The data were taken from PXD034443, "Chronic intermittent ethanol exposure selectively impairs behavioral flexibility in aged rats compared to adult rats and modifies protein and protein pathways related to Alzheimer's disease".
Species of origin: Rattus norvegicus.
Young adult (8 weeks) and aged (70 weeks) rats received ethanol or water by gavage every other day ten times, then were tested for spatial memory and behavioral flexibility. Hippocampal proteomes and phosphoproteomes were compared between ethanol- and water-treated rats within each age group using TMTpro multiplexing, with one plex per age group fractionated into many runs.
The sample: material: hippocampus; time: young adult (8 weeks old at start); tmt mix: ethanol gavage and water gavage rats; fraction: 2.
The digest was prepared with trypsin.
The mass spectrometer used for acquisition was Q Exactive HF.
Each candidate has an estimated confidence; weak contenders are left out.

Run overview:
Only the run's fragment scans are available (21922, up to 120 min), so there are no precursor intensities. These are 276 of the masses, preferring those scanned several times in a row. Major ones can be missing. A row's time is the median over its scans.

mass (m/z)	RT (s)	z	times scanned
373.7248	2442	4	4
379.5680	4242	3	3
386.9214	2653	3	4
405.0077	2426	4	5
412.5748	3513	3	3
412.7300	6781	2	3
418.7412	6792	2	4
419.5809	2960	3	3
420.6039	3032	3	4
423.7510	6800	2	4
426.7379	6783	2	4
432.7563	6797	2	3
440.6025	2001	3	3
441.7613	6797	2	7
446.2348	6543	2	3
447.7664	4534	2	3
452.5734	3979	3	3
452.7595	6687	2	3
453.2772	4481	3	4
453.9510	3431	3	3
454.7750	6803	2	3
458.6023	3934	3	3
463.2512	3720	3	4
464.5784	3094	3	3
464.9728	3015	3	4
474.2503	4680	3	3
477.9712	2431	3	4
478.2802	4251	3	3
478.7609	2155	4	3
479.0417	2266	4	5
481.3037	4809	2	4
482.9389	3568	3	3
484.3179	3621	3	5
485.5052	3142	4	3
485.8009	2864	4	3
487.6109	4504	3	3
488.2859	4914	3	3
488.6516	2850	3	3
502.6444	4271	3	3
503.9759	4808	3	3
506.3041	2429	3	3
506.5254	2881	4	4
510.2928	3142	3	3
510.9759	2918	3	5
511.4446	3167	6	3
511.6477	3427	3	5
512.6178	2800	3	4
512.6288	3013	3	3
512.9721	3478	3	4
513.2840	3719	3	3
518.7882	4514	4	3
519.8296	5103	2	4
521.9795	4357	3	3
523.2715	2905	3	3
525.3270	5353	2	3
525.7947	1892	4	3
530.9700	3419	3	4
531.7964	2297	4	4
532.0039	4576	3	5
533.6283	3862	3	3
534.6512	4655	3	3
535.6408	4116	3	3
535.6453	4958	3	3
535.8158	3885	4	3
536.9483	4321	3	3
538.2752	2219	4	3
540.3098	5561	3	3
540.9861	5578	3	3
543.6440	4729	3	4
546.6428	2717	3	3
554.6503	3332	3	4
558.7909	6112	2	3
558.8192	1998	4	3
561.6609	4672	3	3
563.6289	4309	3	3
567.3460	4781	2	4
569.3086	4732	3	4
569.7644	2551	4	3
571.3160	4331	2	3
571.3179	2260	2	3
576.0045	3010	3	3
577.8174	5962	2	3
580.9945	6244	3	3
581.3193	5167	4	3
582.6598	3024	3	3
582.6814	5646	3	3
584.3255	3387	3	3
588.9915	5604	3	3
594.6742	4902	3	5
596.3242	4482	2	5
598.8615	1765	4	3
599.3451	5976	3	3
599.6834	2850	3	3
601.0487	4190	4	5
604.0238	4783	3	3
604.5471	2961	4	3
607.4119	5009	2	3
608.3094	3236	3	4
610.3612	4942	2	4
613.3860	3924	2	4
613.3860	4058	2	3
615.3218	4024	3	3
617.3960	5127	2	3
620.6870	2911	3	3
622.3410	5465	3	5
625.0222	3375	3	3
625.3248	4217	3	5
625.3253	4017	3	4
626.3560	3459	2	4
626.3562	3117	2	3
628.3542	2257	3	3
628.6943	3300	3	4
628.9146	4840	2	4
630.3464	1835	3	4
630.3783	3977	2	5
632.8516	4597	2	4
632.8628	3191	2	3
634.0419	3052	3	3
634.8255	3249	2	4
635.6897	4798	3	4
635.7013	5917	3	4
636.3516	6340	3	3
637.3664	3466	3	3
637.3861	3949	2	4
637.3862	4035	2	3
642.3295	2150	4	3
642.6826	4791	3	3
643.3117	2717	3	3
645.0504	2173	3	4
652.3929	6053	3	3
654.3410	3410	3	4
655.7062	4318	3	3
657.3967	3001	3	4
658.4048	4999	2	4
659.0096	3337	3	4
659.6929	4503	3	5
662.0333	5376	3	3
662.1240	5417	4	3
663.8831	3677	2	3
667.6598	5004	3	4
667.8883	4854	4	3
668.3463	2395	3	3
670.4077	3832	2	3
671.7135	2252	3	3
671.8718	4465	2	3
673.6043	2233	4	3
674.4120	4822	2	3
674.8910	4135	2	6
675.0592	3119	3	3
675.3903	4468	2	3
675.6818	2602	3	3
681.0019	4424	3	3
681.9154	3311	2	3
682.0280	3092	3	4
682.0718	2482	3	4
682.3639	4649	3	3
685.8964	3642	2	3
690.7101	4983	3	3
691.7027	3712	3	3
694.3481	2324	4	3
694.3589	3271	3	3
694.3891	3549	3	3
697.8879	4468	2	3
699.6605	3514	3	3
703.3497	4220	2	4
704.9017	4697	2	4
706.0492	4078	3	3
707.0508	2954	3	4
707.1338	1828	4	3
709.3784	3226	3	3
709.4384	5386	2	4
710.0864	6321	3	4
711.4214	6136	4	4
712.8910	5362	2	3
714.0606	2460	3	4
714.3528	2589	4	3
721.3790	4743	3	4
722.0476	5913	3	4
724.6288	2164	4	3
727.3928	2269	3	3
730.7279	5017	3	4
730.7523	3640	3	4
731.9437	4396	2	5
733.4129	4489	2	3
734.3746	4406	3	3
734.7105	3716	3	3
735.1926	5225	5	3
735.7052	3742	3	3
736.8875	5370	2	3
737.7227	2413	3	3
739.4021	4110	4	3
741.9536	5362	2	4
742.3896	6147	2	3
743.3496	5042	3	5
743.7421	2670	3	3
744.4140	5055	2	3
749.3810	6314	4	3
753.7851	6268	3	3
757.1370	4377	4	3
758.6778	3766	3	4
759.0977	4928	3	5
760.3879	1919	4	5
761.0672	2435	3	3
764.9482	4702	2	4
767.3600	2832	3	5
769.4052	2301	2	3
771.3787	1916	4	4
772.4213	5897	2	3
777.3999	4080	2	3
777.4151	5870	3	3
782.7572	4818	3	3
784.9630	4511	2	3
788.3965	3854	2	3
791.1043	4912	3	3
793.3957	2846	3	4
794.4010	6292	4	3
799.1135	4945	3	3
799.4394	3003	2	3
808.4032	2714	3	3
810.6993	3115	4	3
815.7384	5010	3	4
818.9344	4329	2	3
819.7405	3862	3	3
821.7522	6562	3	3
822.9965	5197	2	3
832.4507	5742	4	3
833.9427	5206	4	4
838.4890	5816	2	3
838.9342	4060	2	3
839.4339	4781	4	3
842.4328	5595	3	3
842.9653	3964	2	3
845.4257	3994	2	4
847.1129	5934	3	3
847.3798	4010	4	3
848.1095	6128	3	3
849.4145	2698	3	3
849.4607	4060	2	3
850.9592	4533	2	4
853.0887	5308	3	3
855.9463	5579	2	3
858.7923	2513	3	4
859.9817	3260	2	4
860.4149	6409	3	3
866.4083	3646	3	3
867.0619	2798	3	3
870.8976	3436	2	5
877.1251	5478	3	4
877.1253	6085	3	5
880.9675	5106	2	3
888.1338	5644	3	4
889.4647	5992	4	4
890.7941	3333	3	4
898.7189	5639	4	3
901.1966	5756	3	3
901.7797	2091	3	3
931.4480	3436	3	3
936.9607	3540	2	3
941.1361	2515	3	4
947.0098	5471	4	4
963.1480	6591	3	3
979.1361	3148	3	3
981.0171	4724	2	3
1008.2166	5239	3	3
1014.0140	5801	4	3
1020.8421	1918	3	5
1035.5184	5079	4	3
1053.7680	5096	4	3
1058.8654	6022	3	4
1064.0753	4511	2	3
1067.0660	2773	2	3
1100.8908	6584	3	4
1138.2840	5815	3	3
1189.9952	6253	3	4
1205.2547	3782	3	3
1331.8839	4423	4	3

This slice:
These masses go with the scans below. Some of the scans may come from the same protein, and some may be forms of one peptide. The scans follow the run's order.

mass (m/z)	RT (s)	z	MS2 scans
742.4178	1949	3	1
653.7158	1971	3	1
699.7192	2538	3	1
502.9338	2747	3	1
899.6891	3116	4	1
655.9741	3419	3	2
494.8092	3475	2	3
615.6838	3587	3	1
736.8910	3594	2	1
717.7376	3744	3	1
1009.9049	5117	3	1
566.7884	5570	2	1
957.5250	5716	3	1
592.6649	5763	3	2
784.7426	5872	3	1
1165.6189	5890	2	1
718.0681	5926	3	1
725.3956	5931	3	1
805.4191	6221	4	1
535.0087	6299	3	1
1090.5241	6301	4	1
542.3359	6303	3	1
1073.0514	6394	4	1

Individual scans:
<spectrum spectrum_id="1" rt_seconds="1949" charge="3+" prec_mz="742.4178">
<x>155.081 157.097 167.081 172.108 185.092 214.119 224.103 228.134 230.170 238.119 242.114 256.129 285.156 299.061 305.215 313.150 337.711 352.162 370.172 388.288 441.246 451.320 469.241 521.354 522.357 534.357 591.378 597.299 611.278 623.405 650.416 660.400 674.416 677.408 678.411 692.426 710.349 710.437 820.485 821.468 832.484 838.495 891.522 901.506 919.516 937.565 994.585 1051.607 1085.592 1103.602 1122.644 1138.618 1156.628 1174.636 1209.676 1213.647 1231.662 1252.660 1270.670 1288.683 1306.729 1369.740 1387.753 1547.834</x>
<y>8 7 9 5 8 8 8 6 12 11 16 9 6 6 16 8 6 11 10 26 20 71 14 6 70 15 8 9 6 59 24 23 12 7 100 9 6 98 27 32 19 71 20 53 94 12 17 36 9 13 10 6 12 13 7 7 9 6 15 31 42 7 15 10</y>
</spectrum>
Candidates:
  K[TMTpro]TGSPGSPSAGGVQSTAK[TMTpro]	high, 98%
From: Cytoplasmic dynein 1 light intermediate chain 2 (Dync1li2, Q62698)
Assignments: b4 678.411, y4 710.437, b7 919.516, y1 451.320, y5 838.495, y2 522.357, y3 623.405, b7-18 901.506, y11 1306.729, y8 1051.607, y5-17 821.468, b12 1288.683, y5-18 820.485, a4 650.416, b4-18 660.400, a7 891.522, b6 832.484, y7 994.585, whole tag 305.215, internal-GSP 242.114, b12-18 1270.670, b13 1387.753, b2 534.357, internal-PSAGGV 469.241, b10 1174.636, b9 1103.602, y6 937.565, b10-18 1156.628, internal-PSA-18 238.119, y14 1547.834, y9 1122.644, internal-PSAGG 370.172, b9-18 1085.592, internal-SP-18 167.081, y4-18 692.426, internal-PSA 256.129, b11 1231.662, internal-SP 185.092, internal-PG 155.081, internal-GGV 214.119, b3 591.378, internal-PSAG 313.150, internal-GSP-18 224.103, internal-GV 157.097, y10 1209.676, b13-18 1369.740, b11-18 1213.647, internal-GVQ 285.156, internal-VQ 228.134

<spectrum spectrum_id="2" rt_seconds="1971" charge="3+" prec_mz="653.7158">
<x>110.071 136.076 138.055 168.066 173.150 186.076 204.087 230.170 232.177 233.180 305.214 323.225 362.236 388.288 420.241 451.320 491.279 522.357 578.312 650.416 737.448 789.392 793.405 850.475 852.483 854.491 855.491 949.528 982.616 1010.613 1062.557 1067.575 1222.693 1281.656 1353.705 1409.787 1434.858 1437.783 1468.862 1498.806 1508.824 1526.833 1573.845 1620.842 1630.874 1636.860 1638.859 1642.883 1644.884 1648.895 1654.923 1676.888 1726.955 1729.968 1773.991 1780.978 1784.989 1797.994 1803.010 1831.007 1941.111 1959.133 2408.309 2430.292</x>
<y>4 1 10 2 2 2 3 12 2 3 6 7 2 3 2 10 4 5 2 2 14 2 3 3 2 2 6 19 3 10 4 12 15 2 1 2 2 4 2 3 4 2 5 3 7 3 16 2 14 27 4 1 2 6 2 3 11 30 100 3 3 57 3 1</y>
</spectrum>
Candidates:
  [TMTpro]-GESK[TMTpro]PDSQAK[TMTpro]	high, 99%
From: Transcription elongation factor A like 3 (Tceal6, M0RBL8)
Assignments: precursor 1959.133, y6 949.528, b6 1222.693, y4 737.448, b4 1010.613, y1 451.320, whole tag 305.214, y2 522.357, b8 1437.783, b9 1508.824, b2 491.279, a4 982.616, b3 578.312, y8 1468.862, y5 852.483, y3 650.416, b1 362.236, a8 1409.787

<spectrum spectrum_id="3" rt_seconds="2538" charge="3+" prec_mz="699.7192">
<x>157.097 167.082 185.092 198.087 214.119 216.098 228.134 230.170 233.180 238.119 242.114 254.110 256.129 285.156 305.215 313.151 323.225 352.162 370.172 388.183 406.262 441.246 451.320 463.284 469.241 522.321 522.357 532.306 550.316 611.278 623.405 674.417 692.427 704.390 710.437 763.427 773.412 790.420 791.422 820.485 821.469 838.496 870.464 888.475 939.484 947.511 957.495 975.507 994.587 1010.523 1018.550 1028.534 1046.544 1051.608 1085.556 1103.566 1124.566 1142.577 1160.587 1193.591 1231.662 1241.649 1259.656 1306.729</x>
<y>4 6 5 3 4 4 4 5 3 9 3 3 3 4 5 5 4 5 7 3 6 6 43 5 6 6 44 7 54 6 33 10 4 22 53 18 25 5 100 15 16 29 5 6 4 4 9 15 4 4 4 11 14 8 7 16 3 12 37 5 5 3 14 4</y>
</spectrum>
Relative to scan 1, this peptide measures about 128.10 Da lighter. Shared peaks include scan 1's y1, y2, y3, y4, y5, y7, y8 and y11. Moved by the same mass: scan 1's b2 to 406.262 (b1 here), b3 to 463.284 (b2 here), b4 to 550.316 (b3 here), b6 to 704.390 (b5 here), b7 to 791.422 (b6 here).
Candidates:
  [TMTpro]-TGSPGSPSAGGVQSTAK[TMTpro]	high, 99%
From: Cytoplasmic dynein 1 light intermediate chain 2 (Dync1li2, Q62698)
Assignments: b6 791.422, b3 550.316, y4 710.437, y2 522.357, y1 451.320, b11 1160.587, y3 623.405, y5 838.496, b6-18 773.412, b5 704.390, a6 763.427, b10 1103.566, y5-17 821.469, b8 975.507, y5-18 820.485, b12 1259.656, b9 1046.544, b11-18 1142.577, b9-18 1028.534, b8-18 957.495, internal-PSA-18 238.119, y8 1051.608, internal-PSAGG 370.172, b3-18 532.306, b10-18 1085.556, internal-PSAGGV 469.241, b7 888.475, b1 406.262, internal-SP-18 167.082, a3 522.321, internal-SP 185.092, internal-PSAG 313.151, a12 1231.662, b7-18 870.464, b2 463.284, whole tag 305.215, y4-18 692.427, internal-GV 157.097, y11 1306.729, internal-VQ 228.134, internal-QS 216.098, internal-GVQ 285.156, a8 947.511, a9 1018.550, y7 994.587, internal-GGV 214.119, internal-QS-18 198.087, internal-GSP 242.114, internal-PSA 256.129, internal-QSTA 388.183, b12-18 1241.649

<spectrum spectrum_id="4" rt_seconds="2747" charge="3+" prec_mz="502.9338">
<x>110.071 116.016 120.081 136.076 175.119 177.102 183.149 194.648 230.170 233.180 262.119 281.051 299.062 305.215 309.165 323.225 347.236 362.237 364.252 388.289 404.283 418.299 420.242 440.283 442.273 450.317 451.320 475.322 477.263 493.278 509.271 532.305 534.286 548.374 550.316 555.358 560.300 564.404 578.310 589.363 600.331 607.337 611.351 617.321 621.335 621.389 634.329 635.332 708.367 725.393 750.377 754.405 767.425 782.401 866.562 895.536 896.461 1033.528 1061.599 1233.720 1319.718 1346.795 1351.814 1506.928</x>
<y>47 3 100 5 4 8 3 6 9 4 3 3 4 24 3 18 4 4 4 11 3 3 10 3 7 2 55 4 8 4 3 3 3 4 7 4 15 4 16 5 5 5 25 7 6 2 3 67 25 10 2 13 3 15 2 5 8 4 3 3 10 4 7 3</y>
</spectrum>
Candidates:
  [TMTpro]-DGTGFNC[Carbamidomethyl]K[TMTpro]	high, 99%
From: Dmx-like 2 (Dmxl2, A0A8I5ZMW1)
Assignments: imm(F) 120.081, b4 635.332, y1 451.320, y2 611.351, y3-17 708.367, whole tag 305.215, b3 578.310, b5 782.401, b3-18 560.300, a5 754.405, b1 420.242, y3 725.393, b2 477.263, b4-18 617.321, a3 550.316, a4 607.337, internal-FN 262.119

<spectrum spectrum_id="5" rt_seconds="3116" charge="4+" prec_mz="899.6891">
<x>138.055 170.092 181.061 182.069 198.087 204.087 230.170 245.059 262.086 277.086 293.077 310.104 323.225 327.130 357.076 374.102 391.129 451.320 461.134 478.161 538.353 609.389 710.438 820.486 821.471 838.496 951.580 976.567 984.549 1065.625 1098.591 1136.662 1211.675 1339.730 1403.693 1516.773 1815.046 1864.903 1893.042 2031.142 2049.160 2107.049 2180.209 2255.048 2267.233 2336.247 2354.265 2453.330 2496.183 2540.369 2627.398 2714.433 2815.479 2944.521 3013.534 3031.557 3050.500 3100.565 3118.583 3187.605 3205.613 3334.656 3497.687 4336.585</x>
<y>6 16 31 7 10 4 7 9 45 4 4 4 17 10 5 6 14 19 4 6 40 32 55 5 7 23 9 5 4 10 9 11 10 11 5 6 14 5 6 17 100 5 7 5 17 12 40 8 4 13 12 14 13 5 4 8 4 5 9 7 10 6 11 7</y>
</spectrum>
Candidates:
  [TMTpro]-NM[Oxidation]ESSSETSSSVSSMPHSSSIANLQTASK[TMTpro]	medium, 65%
  [TMTpro]-NMESSSETSSSVSSM[Oxidation]PHSSSIANLQTASK[TMTpro]	very low, 25%
From: Dmx-like 2 (Dmxl2, A0A8I5ZMW1)
Assignments, taking the likeliest candidate: y4 710.438, y2 538.353, y3 609.389, y5 838.496, y1 451.320, y8 1136.662, y7 1065.625, y6 951.580, y5-17 821.471, y5-18 820.486

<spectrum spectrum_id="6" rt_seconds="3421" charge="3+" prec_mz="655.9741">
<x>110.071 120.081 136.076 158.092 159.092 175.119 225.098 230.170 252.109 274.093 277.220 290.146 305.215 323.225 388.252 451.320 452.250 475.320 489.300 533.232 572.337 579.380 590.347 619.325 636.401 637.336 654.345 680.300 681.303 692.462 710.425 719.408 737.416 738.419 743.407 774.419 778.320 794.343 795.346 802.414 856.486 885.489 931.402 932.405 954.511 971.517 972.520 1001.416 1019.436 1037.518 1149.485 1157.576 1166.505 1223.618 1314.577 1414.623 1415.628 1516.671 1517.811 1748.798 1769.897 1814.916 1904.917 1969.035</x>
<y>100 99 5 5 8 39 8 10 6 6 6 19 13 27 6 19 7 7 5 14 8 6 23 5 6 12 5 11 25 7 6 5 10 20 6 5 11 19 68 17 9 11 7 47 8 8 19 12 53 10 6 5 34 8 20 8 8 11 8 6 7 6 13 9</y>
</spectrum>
Candidates:
  [TMTpro]-M[Oxidation]TTFFSHNFNEDR	high, 99%
From: Dmx-like 2 (Dmxl2, A0A8I5ZMW1)
Assignments: imm(H) 110.071, imm(F) 120.081, y1 175.119, b3-64 590.347, y6 794.343, y2 290.146, y4 533.232, whole tag 305.215, y8-17 1001.416, y5 680.300, b4-64 737.416, b6-64 971.517, y7 931.402, b1 452.250, b2-64 489.300, b3 654.345, y1-17 158.092

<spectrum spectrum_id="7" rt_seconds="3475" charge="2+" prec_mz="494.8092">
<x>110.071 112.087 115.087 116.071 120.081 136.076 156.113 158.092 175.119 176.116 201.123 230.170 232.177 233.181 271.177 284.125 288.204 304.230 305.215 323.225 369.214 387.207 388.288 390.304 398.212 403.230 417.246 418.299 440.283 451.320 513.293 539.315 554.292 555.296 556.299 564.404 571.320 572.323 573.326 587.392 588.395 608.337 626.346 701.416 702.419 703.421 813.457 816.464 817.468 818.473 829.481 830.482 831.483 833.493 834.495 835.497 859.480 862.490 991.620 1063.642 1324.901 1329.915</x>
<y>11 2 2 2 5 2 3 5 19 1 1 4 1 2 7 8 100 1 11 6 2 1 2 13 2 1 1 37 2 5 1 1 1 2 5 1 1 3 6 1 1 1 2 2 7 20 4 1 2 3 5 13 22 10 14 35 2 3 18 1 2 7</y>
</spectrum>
Candidates: no peptide assigned

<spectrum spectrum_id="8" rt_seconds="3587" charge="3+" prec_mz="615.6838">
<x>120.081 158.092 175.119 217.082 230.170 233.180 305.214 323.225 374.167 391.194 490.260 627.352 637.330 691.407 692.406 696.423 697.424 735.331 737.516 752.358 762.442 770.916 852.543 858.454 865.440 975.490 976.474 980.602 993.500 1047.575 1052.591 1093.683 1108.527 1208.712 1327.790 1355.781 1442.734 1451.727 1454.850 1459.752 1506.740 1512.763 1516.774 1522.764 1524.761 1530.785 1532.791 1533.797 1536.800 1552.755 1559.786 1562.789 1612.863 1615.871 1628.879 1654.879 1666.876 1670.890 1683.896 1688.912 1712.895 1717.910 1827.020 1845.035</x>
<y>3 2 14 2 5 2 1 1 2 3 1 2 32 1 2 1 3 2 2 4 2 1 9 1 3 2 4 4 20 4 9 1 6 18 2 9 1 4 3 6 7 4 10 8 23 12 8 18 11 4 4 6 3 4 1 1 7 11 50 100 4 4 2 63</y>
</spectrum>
Candidates:
  [TMTpro]-K[TMTpro]DQLDFVSER	high, 99%
From: Dmx-like 2 (Dmxl2, A0A8I5ZMW1)
Assignments: precursor 1845.035, y5 637.330, y8 993.500, b5 1208.712, y1 175.119, b2 852.543, b6 1355.781, y9 1108.527, y6 752.358, b3 980.602, y8-17 976.474, y7 865.440, imm(F) 120.081, y3 391.194, b7 1454.850, y3-17 374.167, y1-17 158.092, a6 1327.790, y8-18 975.490, b1 737.516, b8-18^2 762.442, y6-17 735.331, whole tag 305.214, b4 1093.683, y4 490.260

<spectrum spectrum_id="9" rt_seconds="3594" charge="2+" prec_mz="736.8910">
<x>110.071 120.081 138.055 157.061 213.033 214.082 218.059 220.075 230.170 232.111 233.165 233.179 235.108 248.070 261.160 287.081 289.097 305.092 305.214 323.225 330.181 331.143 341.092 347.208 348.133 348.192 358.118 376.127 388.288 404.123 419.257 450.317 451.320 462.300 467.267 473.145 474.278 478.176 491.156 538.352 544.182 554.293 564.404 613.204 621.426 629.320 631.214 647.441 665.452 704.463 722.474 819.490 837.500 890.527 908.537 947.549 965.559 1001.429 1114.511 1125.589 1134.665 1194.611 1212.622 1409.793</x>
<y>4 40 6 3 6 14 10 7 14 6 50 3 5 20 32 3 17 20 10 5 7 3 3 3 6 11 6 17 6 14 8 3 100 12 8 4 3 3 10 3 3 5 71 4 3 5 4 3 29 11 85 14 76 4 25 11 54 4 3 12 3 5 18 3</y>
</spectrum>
Candidates:
  LFSC[Carbamidomethyl]GADGTLK[TMTpro]	high, 99%
From: Dmx-like 2 (Dmxl2, A0A8I5ZMW1)
Assignments: y1 451.320, y4 722.474, y5 837.500, y2 564.404, y7 965.559, a2 233.165, imm(F) 120.081, b2 261.160, y3 665.452, y6 908.537, internal-SC[Carbamidomethyl]G 305.092, internal-SC[Carbamidomethyl] 248.070, y9 1212.622, internal-C[Carbamidomethyl]GA 289.097, internal-SC[Carbamidomethyl]GA 376.127, y5-18 819.490, internal-C[Carbamidomethyl]GAD 404.123, y8 1125.589, y4-18 704.463, y7-18 947.549, b3 348.192, internal-C[Carbamidomethyl]G 218.059, whole tag 305.214, y5^2 419.257, b3-18 330.181, internal-SC[Carbamidomethyl]-28 220.075, y9-18 1194.611, internal-FS 235.108, y8-18^2 554.293, y6-18 890.527, y7-18^2 474.278, internal-SC[Carbamidomethyl]G-18 287.081, y3-18 647.441

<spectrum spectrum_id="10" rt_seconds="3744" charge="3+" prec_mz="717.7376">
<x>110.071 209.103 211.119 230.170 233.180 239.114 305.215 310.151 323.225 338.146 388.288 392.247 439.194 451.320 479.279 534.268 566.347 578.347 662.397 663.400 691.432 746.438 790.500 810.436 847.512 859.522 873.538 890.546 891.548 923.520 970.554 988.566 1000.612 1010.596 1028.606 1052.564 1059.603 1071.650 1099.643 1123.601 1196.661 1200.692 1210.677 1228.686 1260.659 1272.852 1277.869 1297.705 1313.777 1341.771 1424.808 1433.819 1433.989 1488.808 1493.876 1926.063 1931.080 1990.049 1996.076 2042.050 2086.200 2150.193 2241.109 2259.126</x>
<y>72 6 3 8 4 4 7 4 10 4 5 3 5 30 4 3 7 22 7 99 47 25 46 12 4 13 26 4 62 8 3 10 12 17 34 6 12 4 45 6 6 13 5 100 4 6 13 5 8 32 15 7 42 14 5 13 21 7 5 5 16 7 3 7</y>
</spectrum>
Candidates:
  [TMTpro]-SSVLVTHAELM[Oxidation]PDK[TMTpro]	high, 99%
From: Dmx-like 2 (Dmxl2, A0A8I5ZMW1)
Assignments: b9 1228.686, y3 663.400, imm(H) 110.071, b6 891.548, b4 691.432, b5 790.500, b8 1099.643, b7 1028.606, b10 1341.771, y1 451.320, b6-18 873.538, y4-64 746.438, b3 578.347, b7-18 1010.596, b11-64 1424.808, b11 1488.808, y5-64 859.522, a9 1200.692, y4 810.436, a7 1000.612, y7-64 1059.603, y6-64 988.566, a10 1313.777, y5 923.520, whole tag 305.215, y2 566.347, y6 1052.564, y8-64 1196.661, internal-HA 209.103, y7 1123.601, y9-64 1297.705, internal-THAE 439.194, b9-18 1210.677, a8 1071.650, internal-TH 239.114, internal-THA 310.151, y8 1260.659, internal-HAE 338.146, b2 479.279, internal-TH-28 211.119, b1 392.247

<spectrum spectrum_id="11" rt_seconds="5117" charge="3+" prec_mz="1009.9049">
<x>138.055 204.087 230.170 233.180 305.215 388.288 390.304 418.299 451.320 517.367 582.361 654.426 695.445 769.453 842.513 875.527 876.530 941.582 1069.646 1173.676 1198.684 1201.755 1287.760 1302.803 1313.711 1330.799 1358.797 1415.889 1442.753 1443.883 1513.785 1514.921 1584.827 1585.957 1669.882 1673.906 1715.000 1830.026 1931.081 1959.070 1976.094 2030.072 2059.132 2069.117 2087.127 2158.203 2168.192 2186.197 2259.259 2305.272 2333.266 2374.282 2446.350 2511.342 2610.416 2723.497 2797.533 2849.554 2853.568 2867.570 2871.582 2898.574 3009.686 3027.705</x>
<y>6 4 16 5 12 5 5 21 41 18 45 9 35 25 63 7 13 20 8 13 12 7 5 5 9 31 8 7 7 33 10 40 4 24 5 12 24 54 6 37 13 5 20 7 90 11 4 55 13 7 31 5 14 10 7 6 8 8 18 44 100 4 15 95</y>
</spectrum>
Candidates:
  [TMTpro]-LVHDK[TMTpro]ELAAEDEQVFLMK[TMTpro]	high, 99%
From: Cytoplasmic dynein 1 light intermediate chain 2 (Dync1li2, Q62698)
Assignments: precursor 3027.705, b13 2087.127, y4 842.513, b14 2186.197, b11 1830.026, y2 582.361, y1 451.320, b8 1514.921, b12 1959.070, y3 695.445, b7 1443.883, b15 2333.266, b6 1330.799, b4 769.453, b9 1585.957, b10 1715.000, b1 418.299, y5 941.582, a13 2059.132, b2 517.367, b16 2446.350, y14 2259.259, y7 1198.684, whole tag 305.215, a14 2158.203, y16 2511.342, y10 1513.785, b3 654.426, y8 1313.711, y6 1069.646, y9 1442.753, b13-18 2069.117, a15 2305.272, a7 1415.889, b5 1201.755, y17 2610.416, a12 1931.081, a1 390.304, a6 1302.803, y15 2374.282, y11 1584.827, b14-18 2168.192

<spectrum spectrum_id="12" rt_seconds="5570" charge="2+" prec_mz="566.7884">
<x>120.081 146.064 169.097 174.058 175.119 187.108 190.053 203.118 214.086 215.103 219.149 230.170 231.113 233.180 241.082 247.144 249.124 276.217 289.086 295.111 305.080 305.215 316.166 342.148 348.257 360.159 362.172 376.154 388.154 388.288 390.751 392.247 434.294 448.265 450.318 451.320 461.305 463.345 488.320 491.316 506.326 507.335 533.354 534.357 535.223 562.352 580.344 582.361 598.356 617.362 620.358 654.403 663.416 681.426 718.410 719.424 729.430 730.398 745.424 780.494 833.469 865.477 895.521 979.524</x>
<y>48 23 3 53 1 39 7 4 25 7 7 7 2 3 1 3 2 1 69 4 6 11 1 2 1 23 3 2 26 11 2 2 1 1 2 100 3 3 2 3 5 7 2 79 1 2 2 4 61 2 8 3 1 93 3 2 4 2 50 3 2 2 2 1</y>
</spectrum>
Candidates: none found
Part of the spectrum fits: [TMTpro]-SVEVNFTESLLR, charge 3, m/z 566.65; its peaks: y1 175.119, y4 488.320, b2 491.316, y5 617.362, b3 620.358, y6 718.410, b4 719.424, b5 833.469, y7 865.477, y8 979.524

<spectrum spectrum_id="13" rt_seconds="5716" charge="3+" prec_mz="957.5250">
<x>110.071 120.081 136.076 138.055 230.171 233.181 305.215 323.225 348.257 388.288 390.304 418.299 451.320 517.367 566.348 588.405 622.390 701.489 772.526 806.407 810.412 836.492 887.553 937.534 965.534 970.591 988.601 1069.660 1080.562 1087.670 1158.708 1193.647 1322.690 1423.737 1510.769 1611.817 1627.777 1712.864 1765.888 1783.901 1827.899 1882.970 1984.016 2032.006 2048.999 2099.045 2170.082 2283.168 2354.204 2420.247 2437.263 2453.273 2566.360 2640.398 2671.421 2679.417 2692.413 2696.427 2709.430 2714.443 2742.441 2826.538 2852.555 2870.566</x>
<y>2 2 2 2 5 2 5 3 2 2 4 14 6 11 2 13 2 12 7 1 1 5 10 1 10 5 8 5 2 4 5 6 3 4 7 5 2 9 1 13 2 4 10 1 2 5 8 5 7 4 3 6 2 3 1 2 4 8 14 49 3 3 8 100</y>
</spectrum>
Candidates:
  [TMTpro]-LVALADTVATTSTELDENRDK[TMTpro]	high, 99%
From: Dmx-like 2 (Dmxl2, A0A8I5ZMW1)
Assignments: precursor 2870.566, b1 418.299, y13 1783.901, b3 588.405, b4 701.489, b2 517.367, y5 965.534, b6 887.553, y15 1984.016, y12 1712.864, b7 988.601, y17 2170.082, b5 772.526, y19 2354.204, y10 1510.769, y20 2453.273, y1 451.320, y7 1193.647, y11 1611.817, b7-18 970.591, whole tag 305.215, y16 2099.045, b8-18 1069.660, y18 2283.168, y4 836.492, b9 1158.708, y9 1423.737, a1 390.304, b20 2420.247, y14 1882.970, b8 1087.670, y8 1322.690, y6 1080.562, y2 566.348, y13-18 1765.888, y11^2 806.407

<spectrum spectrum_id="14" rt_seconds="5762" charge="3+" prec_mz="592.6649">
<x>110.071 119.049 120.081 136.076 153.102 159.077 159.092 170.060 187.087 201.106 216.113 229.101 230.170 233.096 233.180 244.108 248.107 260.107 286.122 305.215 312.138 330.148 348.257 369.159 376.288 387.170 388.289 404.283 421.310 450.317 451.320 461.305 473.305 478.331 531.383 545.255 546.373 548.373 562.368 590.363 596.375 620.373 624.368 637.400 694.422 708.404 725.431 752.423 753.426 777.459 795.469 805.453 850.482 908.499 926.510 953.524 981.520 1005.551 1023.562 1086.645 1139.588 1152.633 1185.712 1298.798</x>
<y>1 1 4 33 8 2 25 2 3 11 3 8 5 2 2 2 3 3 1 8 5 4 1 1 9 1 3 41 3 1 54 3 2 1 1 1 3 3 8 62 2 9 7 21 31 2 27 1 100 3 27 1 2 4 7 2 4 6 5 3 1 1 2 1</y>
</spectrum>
Candidates:
  [TMTpro]-VWYPMTGWK[TMTpro]	high, 99%
From: Dmx-like 2 (Dmxl2, A0A8I5ZMW1)
Assignments: b3 753.426, b2 590.363, y1 451.320, b1 404.283, imm(Y) 136.076, y3 694.422, y4 795.469, a3 725.431, imm(W) 159.092, y2 637.400, internal-PM-28 201.106, y2-17 620.373, a1 376.288, whole tag 305.215, a2 562.368, internal-PM 229.101, y5 926.510, y6-18 1005.551, y6 1023.562, internal-PMT-18 312.138, internal-PMT 330.148, b5 981.520, y5-18 908.499, y4-18 777.459, internal-GW-28 216.113, b4 850.482, internal-GW 244.108, internal-MT 233.096, a5 953.524, internal-TG 159.077, b7 1139.588, internal-PMTG 387.170

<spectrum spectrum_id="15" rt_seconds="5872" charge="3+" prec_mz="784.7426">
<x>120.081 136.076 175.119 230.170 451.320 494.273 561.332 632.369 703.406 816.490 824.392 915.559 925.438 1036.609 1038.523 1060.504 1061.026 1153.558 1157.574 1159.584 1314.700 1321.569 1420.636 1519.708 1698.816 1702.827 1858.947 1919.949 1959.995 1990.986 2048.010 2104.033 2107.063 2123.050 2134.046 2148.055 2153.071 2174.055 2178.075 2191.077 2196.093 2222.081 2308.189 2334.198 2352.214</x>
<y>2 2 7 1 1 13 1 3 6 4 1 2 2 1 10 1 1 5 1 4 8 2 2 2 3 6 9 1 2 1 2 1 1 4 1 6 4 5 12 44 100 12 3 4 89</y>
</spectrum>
Candidates: no peptide assigned

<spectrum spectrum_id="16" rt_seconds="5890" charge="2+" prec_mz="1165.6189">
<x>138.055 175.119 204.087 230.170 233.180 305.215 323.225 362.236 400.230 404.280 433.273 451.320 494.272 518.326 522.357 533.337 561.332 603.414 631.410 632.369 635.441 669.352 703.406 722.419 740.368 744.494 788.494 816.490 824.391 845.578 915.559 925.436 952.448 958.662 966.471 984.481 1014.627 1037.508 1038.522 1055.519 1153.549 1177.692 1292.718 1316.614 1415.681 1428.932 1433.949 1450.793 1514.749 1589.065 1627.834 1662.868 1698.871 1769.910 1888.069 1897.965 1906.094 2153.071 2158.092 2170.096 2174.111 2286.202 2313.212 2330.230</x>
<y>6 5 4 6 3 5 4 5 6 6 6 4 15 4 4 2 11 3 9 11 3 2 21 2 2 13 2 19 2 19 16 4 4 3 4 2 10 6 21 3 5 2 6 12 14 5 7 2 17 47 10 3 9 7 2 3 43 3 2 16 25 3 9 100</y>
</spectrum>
Candidates:
  [TMTpro]-GAQAAIVVYDITNTDTFAR	high, 99%
From: small monomeric GTPase (Rab5c, F7ERX6)
Assignments: precursor 2330.230, y9 1038.522, b5 703.406, b6 816.490, y13 1514.749, b7 915.559, y4 494.272, y12 1415.681, y11 1316.614, b3 561.332, b4 632.369, b8 1014.627, y14 1627.834, y15 1698.871, y16 1769.910, b10 1292.718, b2 433.273, y1 175.119, y10 1153.549, b1 362.236, whole tag 305.215, y8 925.436, y17 1897.965, a6 788.494, b9 1177.692, a3 533.337, y7 824.391

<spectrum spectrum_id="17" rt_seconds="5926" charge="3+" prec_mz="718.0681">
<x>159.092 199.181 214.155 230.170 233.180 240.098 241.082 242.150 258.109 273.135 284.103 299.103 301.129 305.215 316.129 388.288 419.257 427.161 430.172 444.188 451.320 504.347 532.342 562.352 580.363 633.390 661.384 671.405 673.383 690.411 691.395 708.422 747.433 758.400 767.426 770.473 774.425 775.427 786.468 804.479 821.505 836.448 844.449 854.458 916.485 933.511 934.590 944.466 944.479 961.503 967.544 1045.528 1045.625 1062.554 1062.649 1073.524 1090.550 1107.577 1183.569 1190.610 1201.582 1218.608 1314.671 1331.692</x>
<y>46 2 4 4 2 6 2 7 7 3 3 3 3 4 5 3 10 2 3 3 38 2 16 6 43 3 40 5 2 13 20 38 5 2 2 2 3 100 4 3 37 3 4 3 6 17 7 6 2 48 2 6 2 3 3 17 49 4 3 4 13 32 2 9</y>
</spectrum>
Candidates:
  [TMTpro]-NLENWEQILQEK[TMTpro]	high, 99%
From: Dmx-like 2 (Dmxl2, A0A8I5ZMW1)
Assignments: b4 775.427, b6 1090.550, b5 961.503, imm(W) 159.092, y2 580.363, b3 661.384, y1 451.320, y3 708.422, y4 821.505, b7 1218.608, y3-17 691.395, a5 933.511, b6-17 1073.524, b2 532.342, b7-17 1201.582, y3-18 690.411, b1 419.257, b8 1331.692, internal-EQ 258.109, internal-QI 242.150, y5 934.590, y2-18 562.352, internal-EQ-18 240.098, internal-WE 316.129, a4 747.433, a7 1190.610, whole tag 305.215, internal-QI-28 214.155, internal-NW 301.129, a6 1062.554, internal-WEQ 444.188, a3 633.390, internal-NW-28 273.135, y4-17 804.479, y6 1062.649, internal-ENW 430.172, a2 504.347, y6-17 1045.625, b5-17 944.479, b4-17 758.400, b8-17 1314.671

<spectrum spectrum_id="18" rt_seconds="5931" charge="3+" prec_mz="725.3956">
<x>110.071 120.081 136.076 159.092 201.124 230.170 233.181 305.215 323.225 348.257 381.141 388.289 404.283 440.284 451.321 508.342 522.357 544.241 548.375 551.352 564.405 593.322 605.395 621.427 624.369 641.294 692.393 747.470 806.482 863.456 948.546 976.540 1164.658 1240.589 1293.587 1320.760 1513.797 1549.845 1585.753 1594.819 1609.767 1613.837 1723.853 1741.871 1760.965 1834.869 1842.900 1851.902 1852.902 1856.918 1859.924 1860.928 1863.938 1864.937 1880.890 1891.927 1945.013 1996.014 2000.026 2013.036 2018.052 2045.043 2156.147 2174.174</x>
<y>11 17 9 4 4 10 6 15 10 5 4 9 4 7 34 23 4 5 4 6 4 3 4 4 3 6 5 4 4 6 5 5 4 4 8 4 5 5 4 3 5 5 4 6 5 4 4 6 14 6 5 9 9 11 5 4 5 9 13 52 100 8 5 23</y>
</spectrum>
Candidates: no peptide assigned

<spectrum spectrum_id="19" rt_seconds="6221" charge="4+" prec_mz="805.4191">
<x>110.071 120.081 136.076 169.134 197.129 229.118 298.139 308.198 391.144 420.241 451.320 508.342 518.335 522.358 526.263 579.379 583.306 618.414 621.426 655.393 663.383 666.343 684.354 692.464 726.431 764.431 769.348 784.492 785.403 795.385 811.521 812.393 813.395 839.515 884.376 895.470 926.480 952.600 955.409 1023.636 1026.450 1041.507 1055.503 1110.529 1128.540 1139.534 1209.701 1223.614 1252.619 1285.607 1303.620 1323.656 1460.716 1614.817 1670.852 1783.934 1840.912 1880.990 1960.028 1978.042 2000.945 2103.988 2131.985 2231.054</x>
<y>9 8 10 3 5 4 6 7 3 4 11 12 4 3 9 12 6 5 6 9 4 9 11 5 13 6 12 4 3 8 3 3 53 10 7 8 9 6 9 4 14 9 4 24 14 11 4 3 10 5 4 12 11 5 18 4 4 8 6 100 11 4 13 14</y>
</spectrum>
Candidates:
  [TMTpro]-DYTEIDSIPPLPLHALLAADQDTSYR	high, 99%
From: Dmx-like 2 (Dmxl2, A0A8I5ZMW1)
Assignments: y18 1978.042, b4 813.395, b7-18 1110.529, y15 1670.852, y9 1026.450, b7 1128.540, y12 1323.656, y6 769.348, y13 1460.716, y10 1139.534, b3 684.354, imm(Y) 136.076, y11 1252.619, b5 926.480, b3-18 666.343, internal-PPLPLH 655.393, y8 955.409, y4 526.263, b6 1041.507, imm(H) 110.071, y17 1880.990, b4-18 795.385, y7 884.376, internal-IPP 308.198, b2 583.306, y18-18 1960.028, internal-ID 229.118, b1 420.241, y16 1783.934, internal-PPLPL 518.335, a4 785.403, b8-18 1223.614

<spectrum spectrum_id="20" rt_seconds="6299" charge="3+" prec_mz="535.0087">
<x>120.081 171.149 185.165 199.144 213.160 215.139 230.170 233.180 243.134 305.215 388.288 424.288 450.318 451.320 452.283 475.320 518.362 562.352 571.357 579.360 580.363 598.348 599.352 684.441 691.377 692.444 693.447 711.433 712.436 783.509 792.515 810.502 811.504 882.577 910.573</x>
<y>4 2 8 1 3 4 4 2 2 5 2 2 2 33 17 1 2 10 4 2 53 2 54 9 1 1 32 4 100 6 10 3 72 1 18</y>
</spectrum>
Candidates:
  [TMTpro]-FFLVVIEK[TMTpro]	high, 99%
From: Dmx-like 2 (Dmxl2, A0A8I5ZMW1)
Assignments: b3 712.436, b4 811.504, b2 599.352, y2 580.363, y1 451.320, y3 693.447, b5 910.573, b1 452.283, y2-18 562.352, y4 792.515, a3 684.441, internal-LV-28 185.165, a4 783.509, whole tag 305.215, a2 571.357, imm(F) 120.081, internal-IE-28 215.139, internal-LV 213.160, a1 424.288, internal-IE 243.134, internal-VV-28 171.149, a5 882.577, internal-VV 199.144

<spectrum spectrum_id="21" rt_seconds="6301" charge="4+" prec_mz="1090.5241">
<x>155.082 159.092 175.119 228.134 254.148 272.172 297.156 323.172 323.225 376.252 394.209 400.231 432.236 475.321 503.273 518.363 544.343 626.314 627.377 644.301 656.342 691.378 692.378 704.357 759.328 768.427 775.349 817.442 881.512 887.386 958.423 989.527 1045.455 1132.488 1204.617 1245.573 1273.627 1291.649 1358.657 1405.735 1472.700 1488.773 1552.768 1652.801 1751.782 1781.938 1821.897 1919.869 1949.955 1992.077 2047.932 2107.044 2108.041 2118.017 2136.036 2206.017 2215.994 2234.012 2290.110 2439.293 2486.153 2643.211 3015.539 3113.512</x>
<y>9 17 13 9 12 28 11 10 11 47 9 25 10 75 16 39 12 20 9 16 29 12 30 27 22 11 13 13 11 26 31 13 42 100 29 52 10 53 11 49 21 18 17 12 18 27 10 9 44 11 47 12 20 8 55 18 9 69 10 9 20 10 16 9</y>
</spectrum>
Candidates:
  [TMTpro]-TES[Phospho]IEEHATPNSAPAQWPGVSSLINLLSSAQDEDQPR	low, 55%
  [TMTpro]-T[Phospho]ESIEEHATPNSAPAQWPGVSSLINLLSSAQDEDQPR	very low, 30%
  something else	very low, 15%
From: Dmx-like 2 (Dmxl2, A0A8I5ZMW1)
Assignments, taking the likeliest candidate: y10 1132.488, b17 2234.012, b17-98 2136.036, y11 1245.573, b16 2047.932, b16-98 1949.955, y9 1045.455, y8 958.423, y2 272.172, y7 887.386, y3 400.231, y6 759.328, y13 1472.700, a17 2206.017, b13 1751.782, imm(W) 159.092, y5 644.301, y1 175.119, internal-PGV 254.148, y12 1358.657, internal-PAQ 297.156, b22-18 2643.211, b15-98 1821.897, b19-98 2290.110, b15 1919.869, internal-IN 228.134, internal-PG 155.082, b17-18 2215.994

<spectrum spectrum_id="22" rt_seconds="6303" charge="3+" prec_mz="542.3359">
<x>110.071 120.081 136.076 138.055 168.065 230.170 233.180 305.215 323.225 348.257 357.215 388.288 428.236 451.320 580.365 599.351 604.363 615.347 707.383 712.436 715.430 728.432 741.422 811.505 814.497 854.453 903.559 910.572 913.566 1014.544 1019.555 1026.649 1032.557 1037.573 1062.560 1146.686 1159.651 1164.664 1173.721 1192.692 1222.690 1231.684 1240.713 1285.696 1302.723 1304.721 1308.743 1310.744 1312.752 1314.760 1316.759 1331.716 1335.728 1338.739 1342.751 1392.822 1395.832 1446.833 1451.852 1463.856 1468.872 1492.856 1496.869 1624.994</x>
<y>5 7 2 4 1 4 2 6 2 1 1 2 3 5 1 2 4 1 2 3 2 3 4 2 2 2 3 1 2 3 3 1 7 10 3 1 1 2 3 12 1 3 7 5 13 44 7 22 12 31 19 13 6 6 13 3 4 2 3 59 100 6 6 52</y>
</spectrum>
Candidates:
  [TMTpro]-FFLVVIEK[TMTpro] with a sodium ion in place of a proton (+21.982 Da) (unlocalised)	low, 40%
  something else	low, 60%
From: Dmx-like 2 (Dmxl2, A0A8I5ZMW1), if the peptide is right
Assignments: precursor 1624.994, imm(F) 120.081, whole tag 305.215, y1 451.320, y7 1173.721, b3 712.436, y4 814.497, b2 599.351, b4 811.505, y5 913.566, y3 715.430, y6 1026.649, b5 910.572

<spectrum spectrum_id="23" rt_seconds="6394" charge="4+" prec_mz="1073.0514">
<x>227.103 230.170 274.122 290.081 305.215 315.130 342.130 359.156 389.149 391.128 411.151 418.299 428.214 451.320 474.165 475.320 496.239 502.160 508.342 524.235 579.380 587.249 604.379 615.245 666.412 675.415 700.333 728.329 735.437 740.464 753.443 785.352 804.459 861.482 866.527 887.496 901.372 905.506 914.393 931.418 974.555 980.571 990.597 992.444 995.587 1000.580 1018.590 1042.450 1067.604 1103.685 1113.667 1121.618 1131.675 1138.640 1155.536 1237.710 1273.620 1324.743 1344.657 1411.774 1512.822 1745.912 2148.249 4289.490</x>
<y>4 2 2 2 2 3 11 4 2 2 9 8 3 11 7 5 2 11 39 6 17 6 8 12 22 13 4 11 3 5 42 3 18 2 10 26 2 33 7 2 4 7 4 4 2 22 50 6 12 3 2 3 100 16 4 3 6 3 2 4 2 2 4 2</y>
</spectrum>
Candidates:
  [TMTpro]-LWAETLLPEDC[Carbamidomethyl]LLGEQIC[Carbamidomethyl]ETTTSSVASNLSSAGK[TMTpro]	high, 99%
From: Dmx-like 2 (Dmxl2, A0A8I5ZMW1)
Assignments: b7 1131.675, b6 1018.590, y5 753.443, y2 508.342, b5 905.506, b5-18 887.496, y4 666.412, b6-18 1000.580, b4 804.459, y3 579.380, y9 1138.640, b3 675.415, y8 1067.604, internal-PEDC[Carbamidomethyl]L 615.245, internal-PEDC[Carbamidomethyl]LL 728.329, internal-PED 342.130, internal-PEDC[Carbamidomethyl] 502.160, y1 451.320, y6 866.527, b2 604.379, b1 418.299, y7 980.571, y12 1411.774, a6 990.597, internal-PE 227.103, internal-GEQ 315.130, y11 1324.743, a7 1103.685, y5-18 735.437, y10 1237.710, internal-LGEQ 428.214, y9-17 1121.618, whole tag 305.215, y13 1512.822, internal-C[Carbamidomethyl]E 290.081, internal-C[Carbamidomethyl]L 274.122, b7-18 1113.667, b12 1745.912, internal-C[Carbamidomethyl]ET 391.128, internal-DC[Carbamidomethyl]L 389.149

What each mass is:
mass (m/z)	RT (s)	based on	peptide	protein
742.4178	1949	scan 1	K[TMTpro]TGSPGSPSAGGVQSTAK[TMTpro]	Dync1li2
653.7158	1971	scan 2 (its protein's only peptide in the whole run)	[TMTpro]-GESK[TMTpro]PDSQAK[TMTpro]	Tceal6 (rests on one peptide)
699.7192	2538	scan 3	[TMTpro]-TGSPGSPSAGGVQSTAK[TMTpro]	Dync1li2
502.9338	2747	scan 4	[TMTpro]-DGTGFNC[Carbamidomethyl]K[TMTpro]	Dmxl2
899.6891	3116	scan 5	[TMTpro]-NM[Oxidation]ESSSETSSSVSSMPHSSSIANLQTASK[TMTpro] (site uncertain)	Dmxl2
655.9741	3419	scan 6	[TMTpro]-M[Oxidation]TTFFSHNFNEDR	Dmxl2
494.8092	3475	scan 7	no label	-
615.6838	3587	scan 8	[TMTpro]-K[TMTpro]DQLDFVSER	Dmxl2
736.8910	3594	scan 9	LFSC[Carbamidomethyl]GADGTLK[TMTpro]	Dmxl2
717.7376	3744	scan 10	[TMTpro]-SSVLVTHAELM[Oxidation]PDK[TMTpro]	Dmxl2
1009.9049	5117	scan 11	[TMTpro]-LVHDK[TMTpro]ELAAEDEQVFLMK[TMTpro]	Dync1li2
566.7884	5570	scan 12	no label	-
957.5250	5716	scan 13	[TMTpro]-LVALADTVATTSTELDENRDK[TMTpro]	Dmxl2
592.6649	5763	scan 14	[TMTpro]-VWYPMTGWK[TMTpro]	Dmxl2
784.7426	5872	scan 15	no label	-
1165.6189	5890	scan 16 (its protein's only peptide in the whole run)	[TMTpro]-GAQAAIVVYDITNTDTFAR	Rab5c (rests on one peptide)
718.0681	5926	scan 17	[TMTpro]-NLENWEQILQEK[TMTpro]	Dmxl2
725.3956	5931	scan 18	no label	-
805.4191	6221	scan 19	[TMTpro]-DYTEIDSIPPLPLHALLAADQDTSYR	Dmxl2
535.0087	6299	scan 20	[TMTpro]-FFLVVIEK[TMTpro]	Dmxl2
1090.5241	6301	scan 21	[TMTpro]-TES[Phospho]IEEHATPNSAPAQWPGVSSLINLLSSAQDEDQPR (site uncertain)	Dmxl2
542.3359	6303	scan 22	[TMTpro]-FFLVVIEK[TMTpro], carrying a sodium ion in place of a proton (+21.982 Da) at an undetermined site (only a guess)	Dmxl2, if the peptide is right
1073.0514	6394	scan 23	[TMTpro]-LWAETLLPEDC[Carbamidomethyl]LLGEQIC[Carbamidomethyl]ETTTSSVASNLSSAGK[TMTpro]	Dmxl2

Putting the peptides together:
- Scans 1, 3 and 11: 3 peptides of Cytoplasmic dynein 1 light intermediate chain 2 (Dync1li2, Q62698). These scans cover residues 348-365 and 426-443 of its 497 residues.
- Scans 4, 5, 6, 8, 9, 10, 13, 14, 17, 19, 20, 21 and 23: 13 peptides of Dmx-like 2 (Dmxl2, A0A8I5ZMW1). These scans cover residues 196-204, 267-300, 325-338, 894-901, 943-971, 1420-1445, 1535-1555, 1692-1704, 1783-1790, 1922-1931, 2301-2337, 2548-2559 and 3007-3017 of its 3035 residues. Scan 22 may belong here too.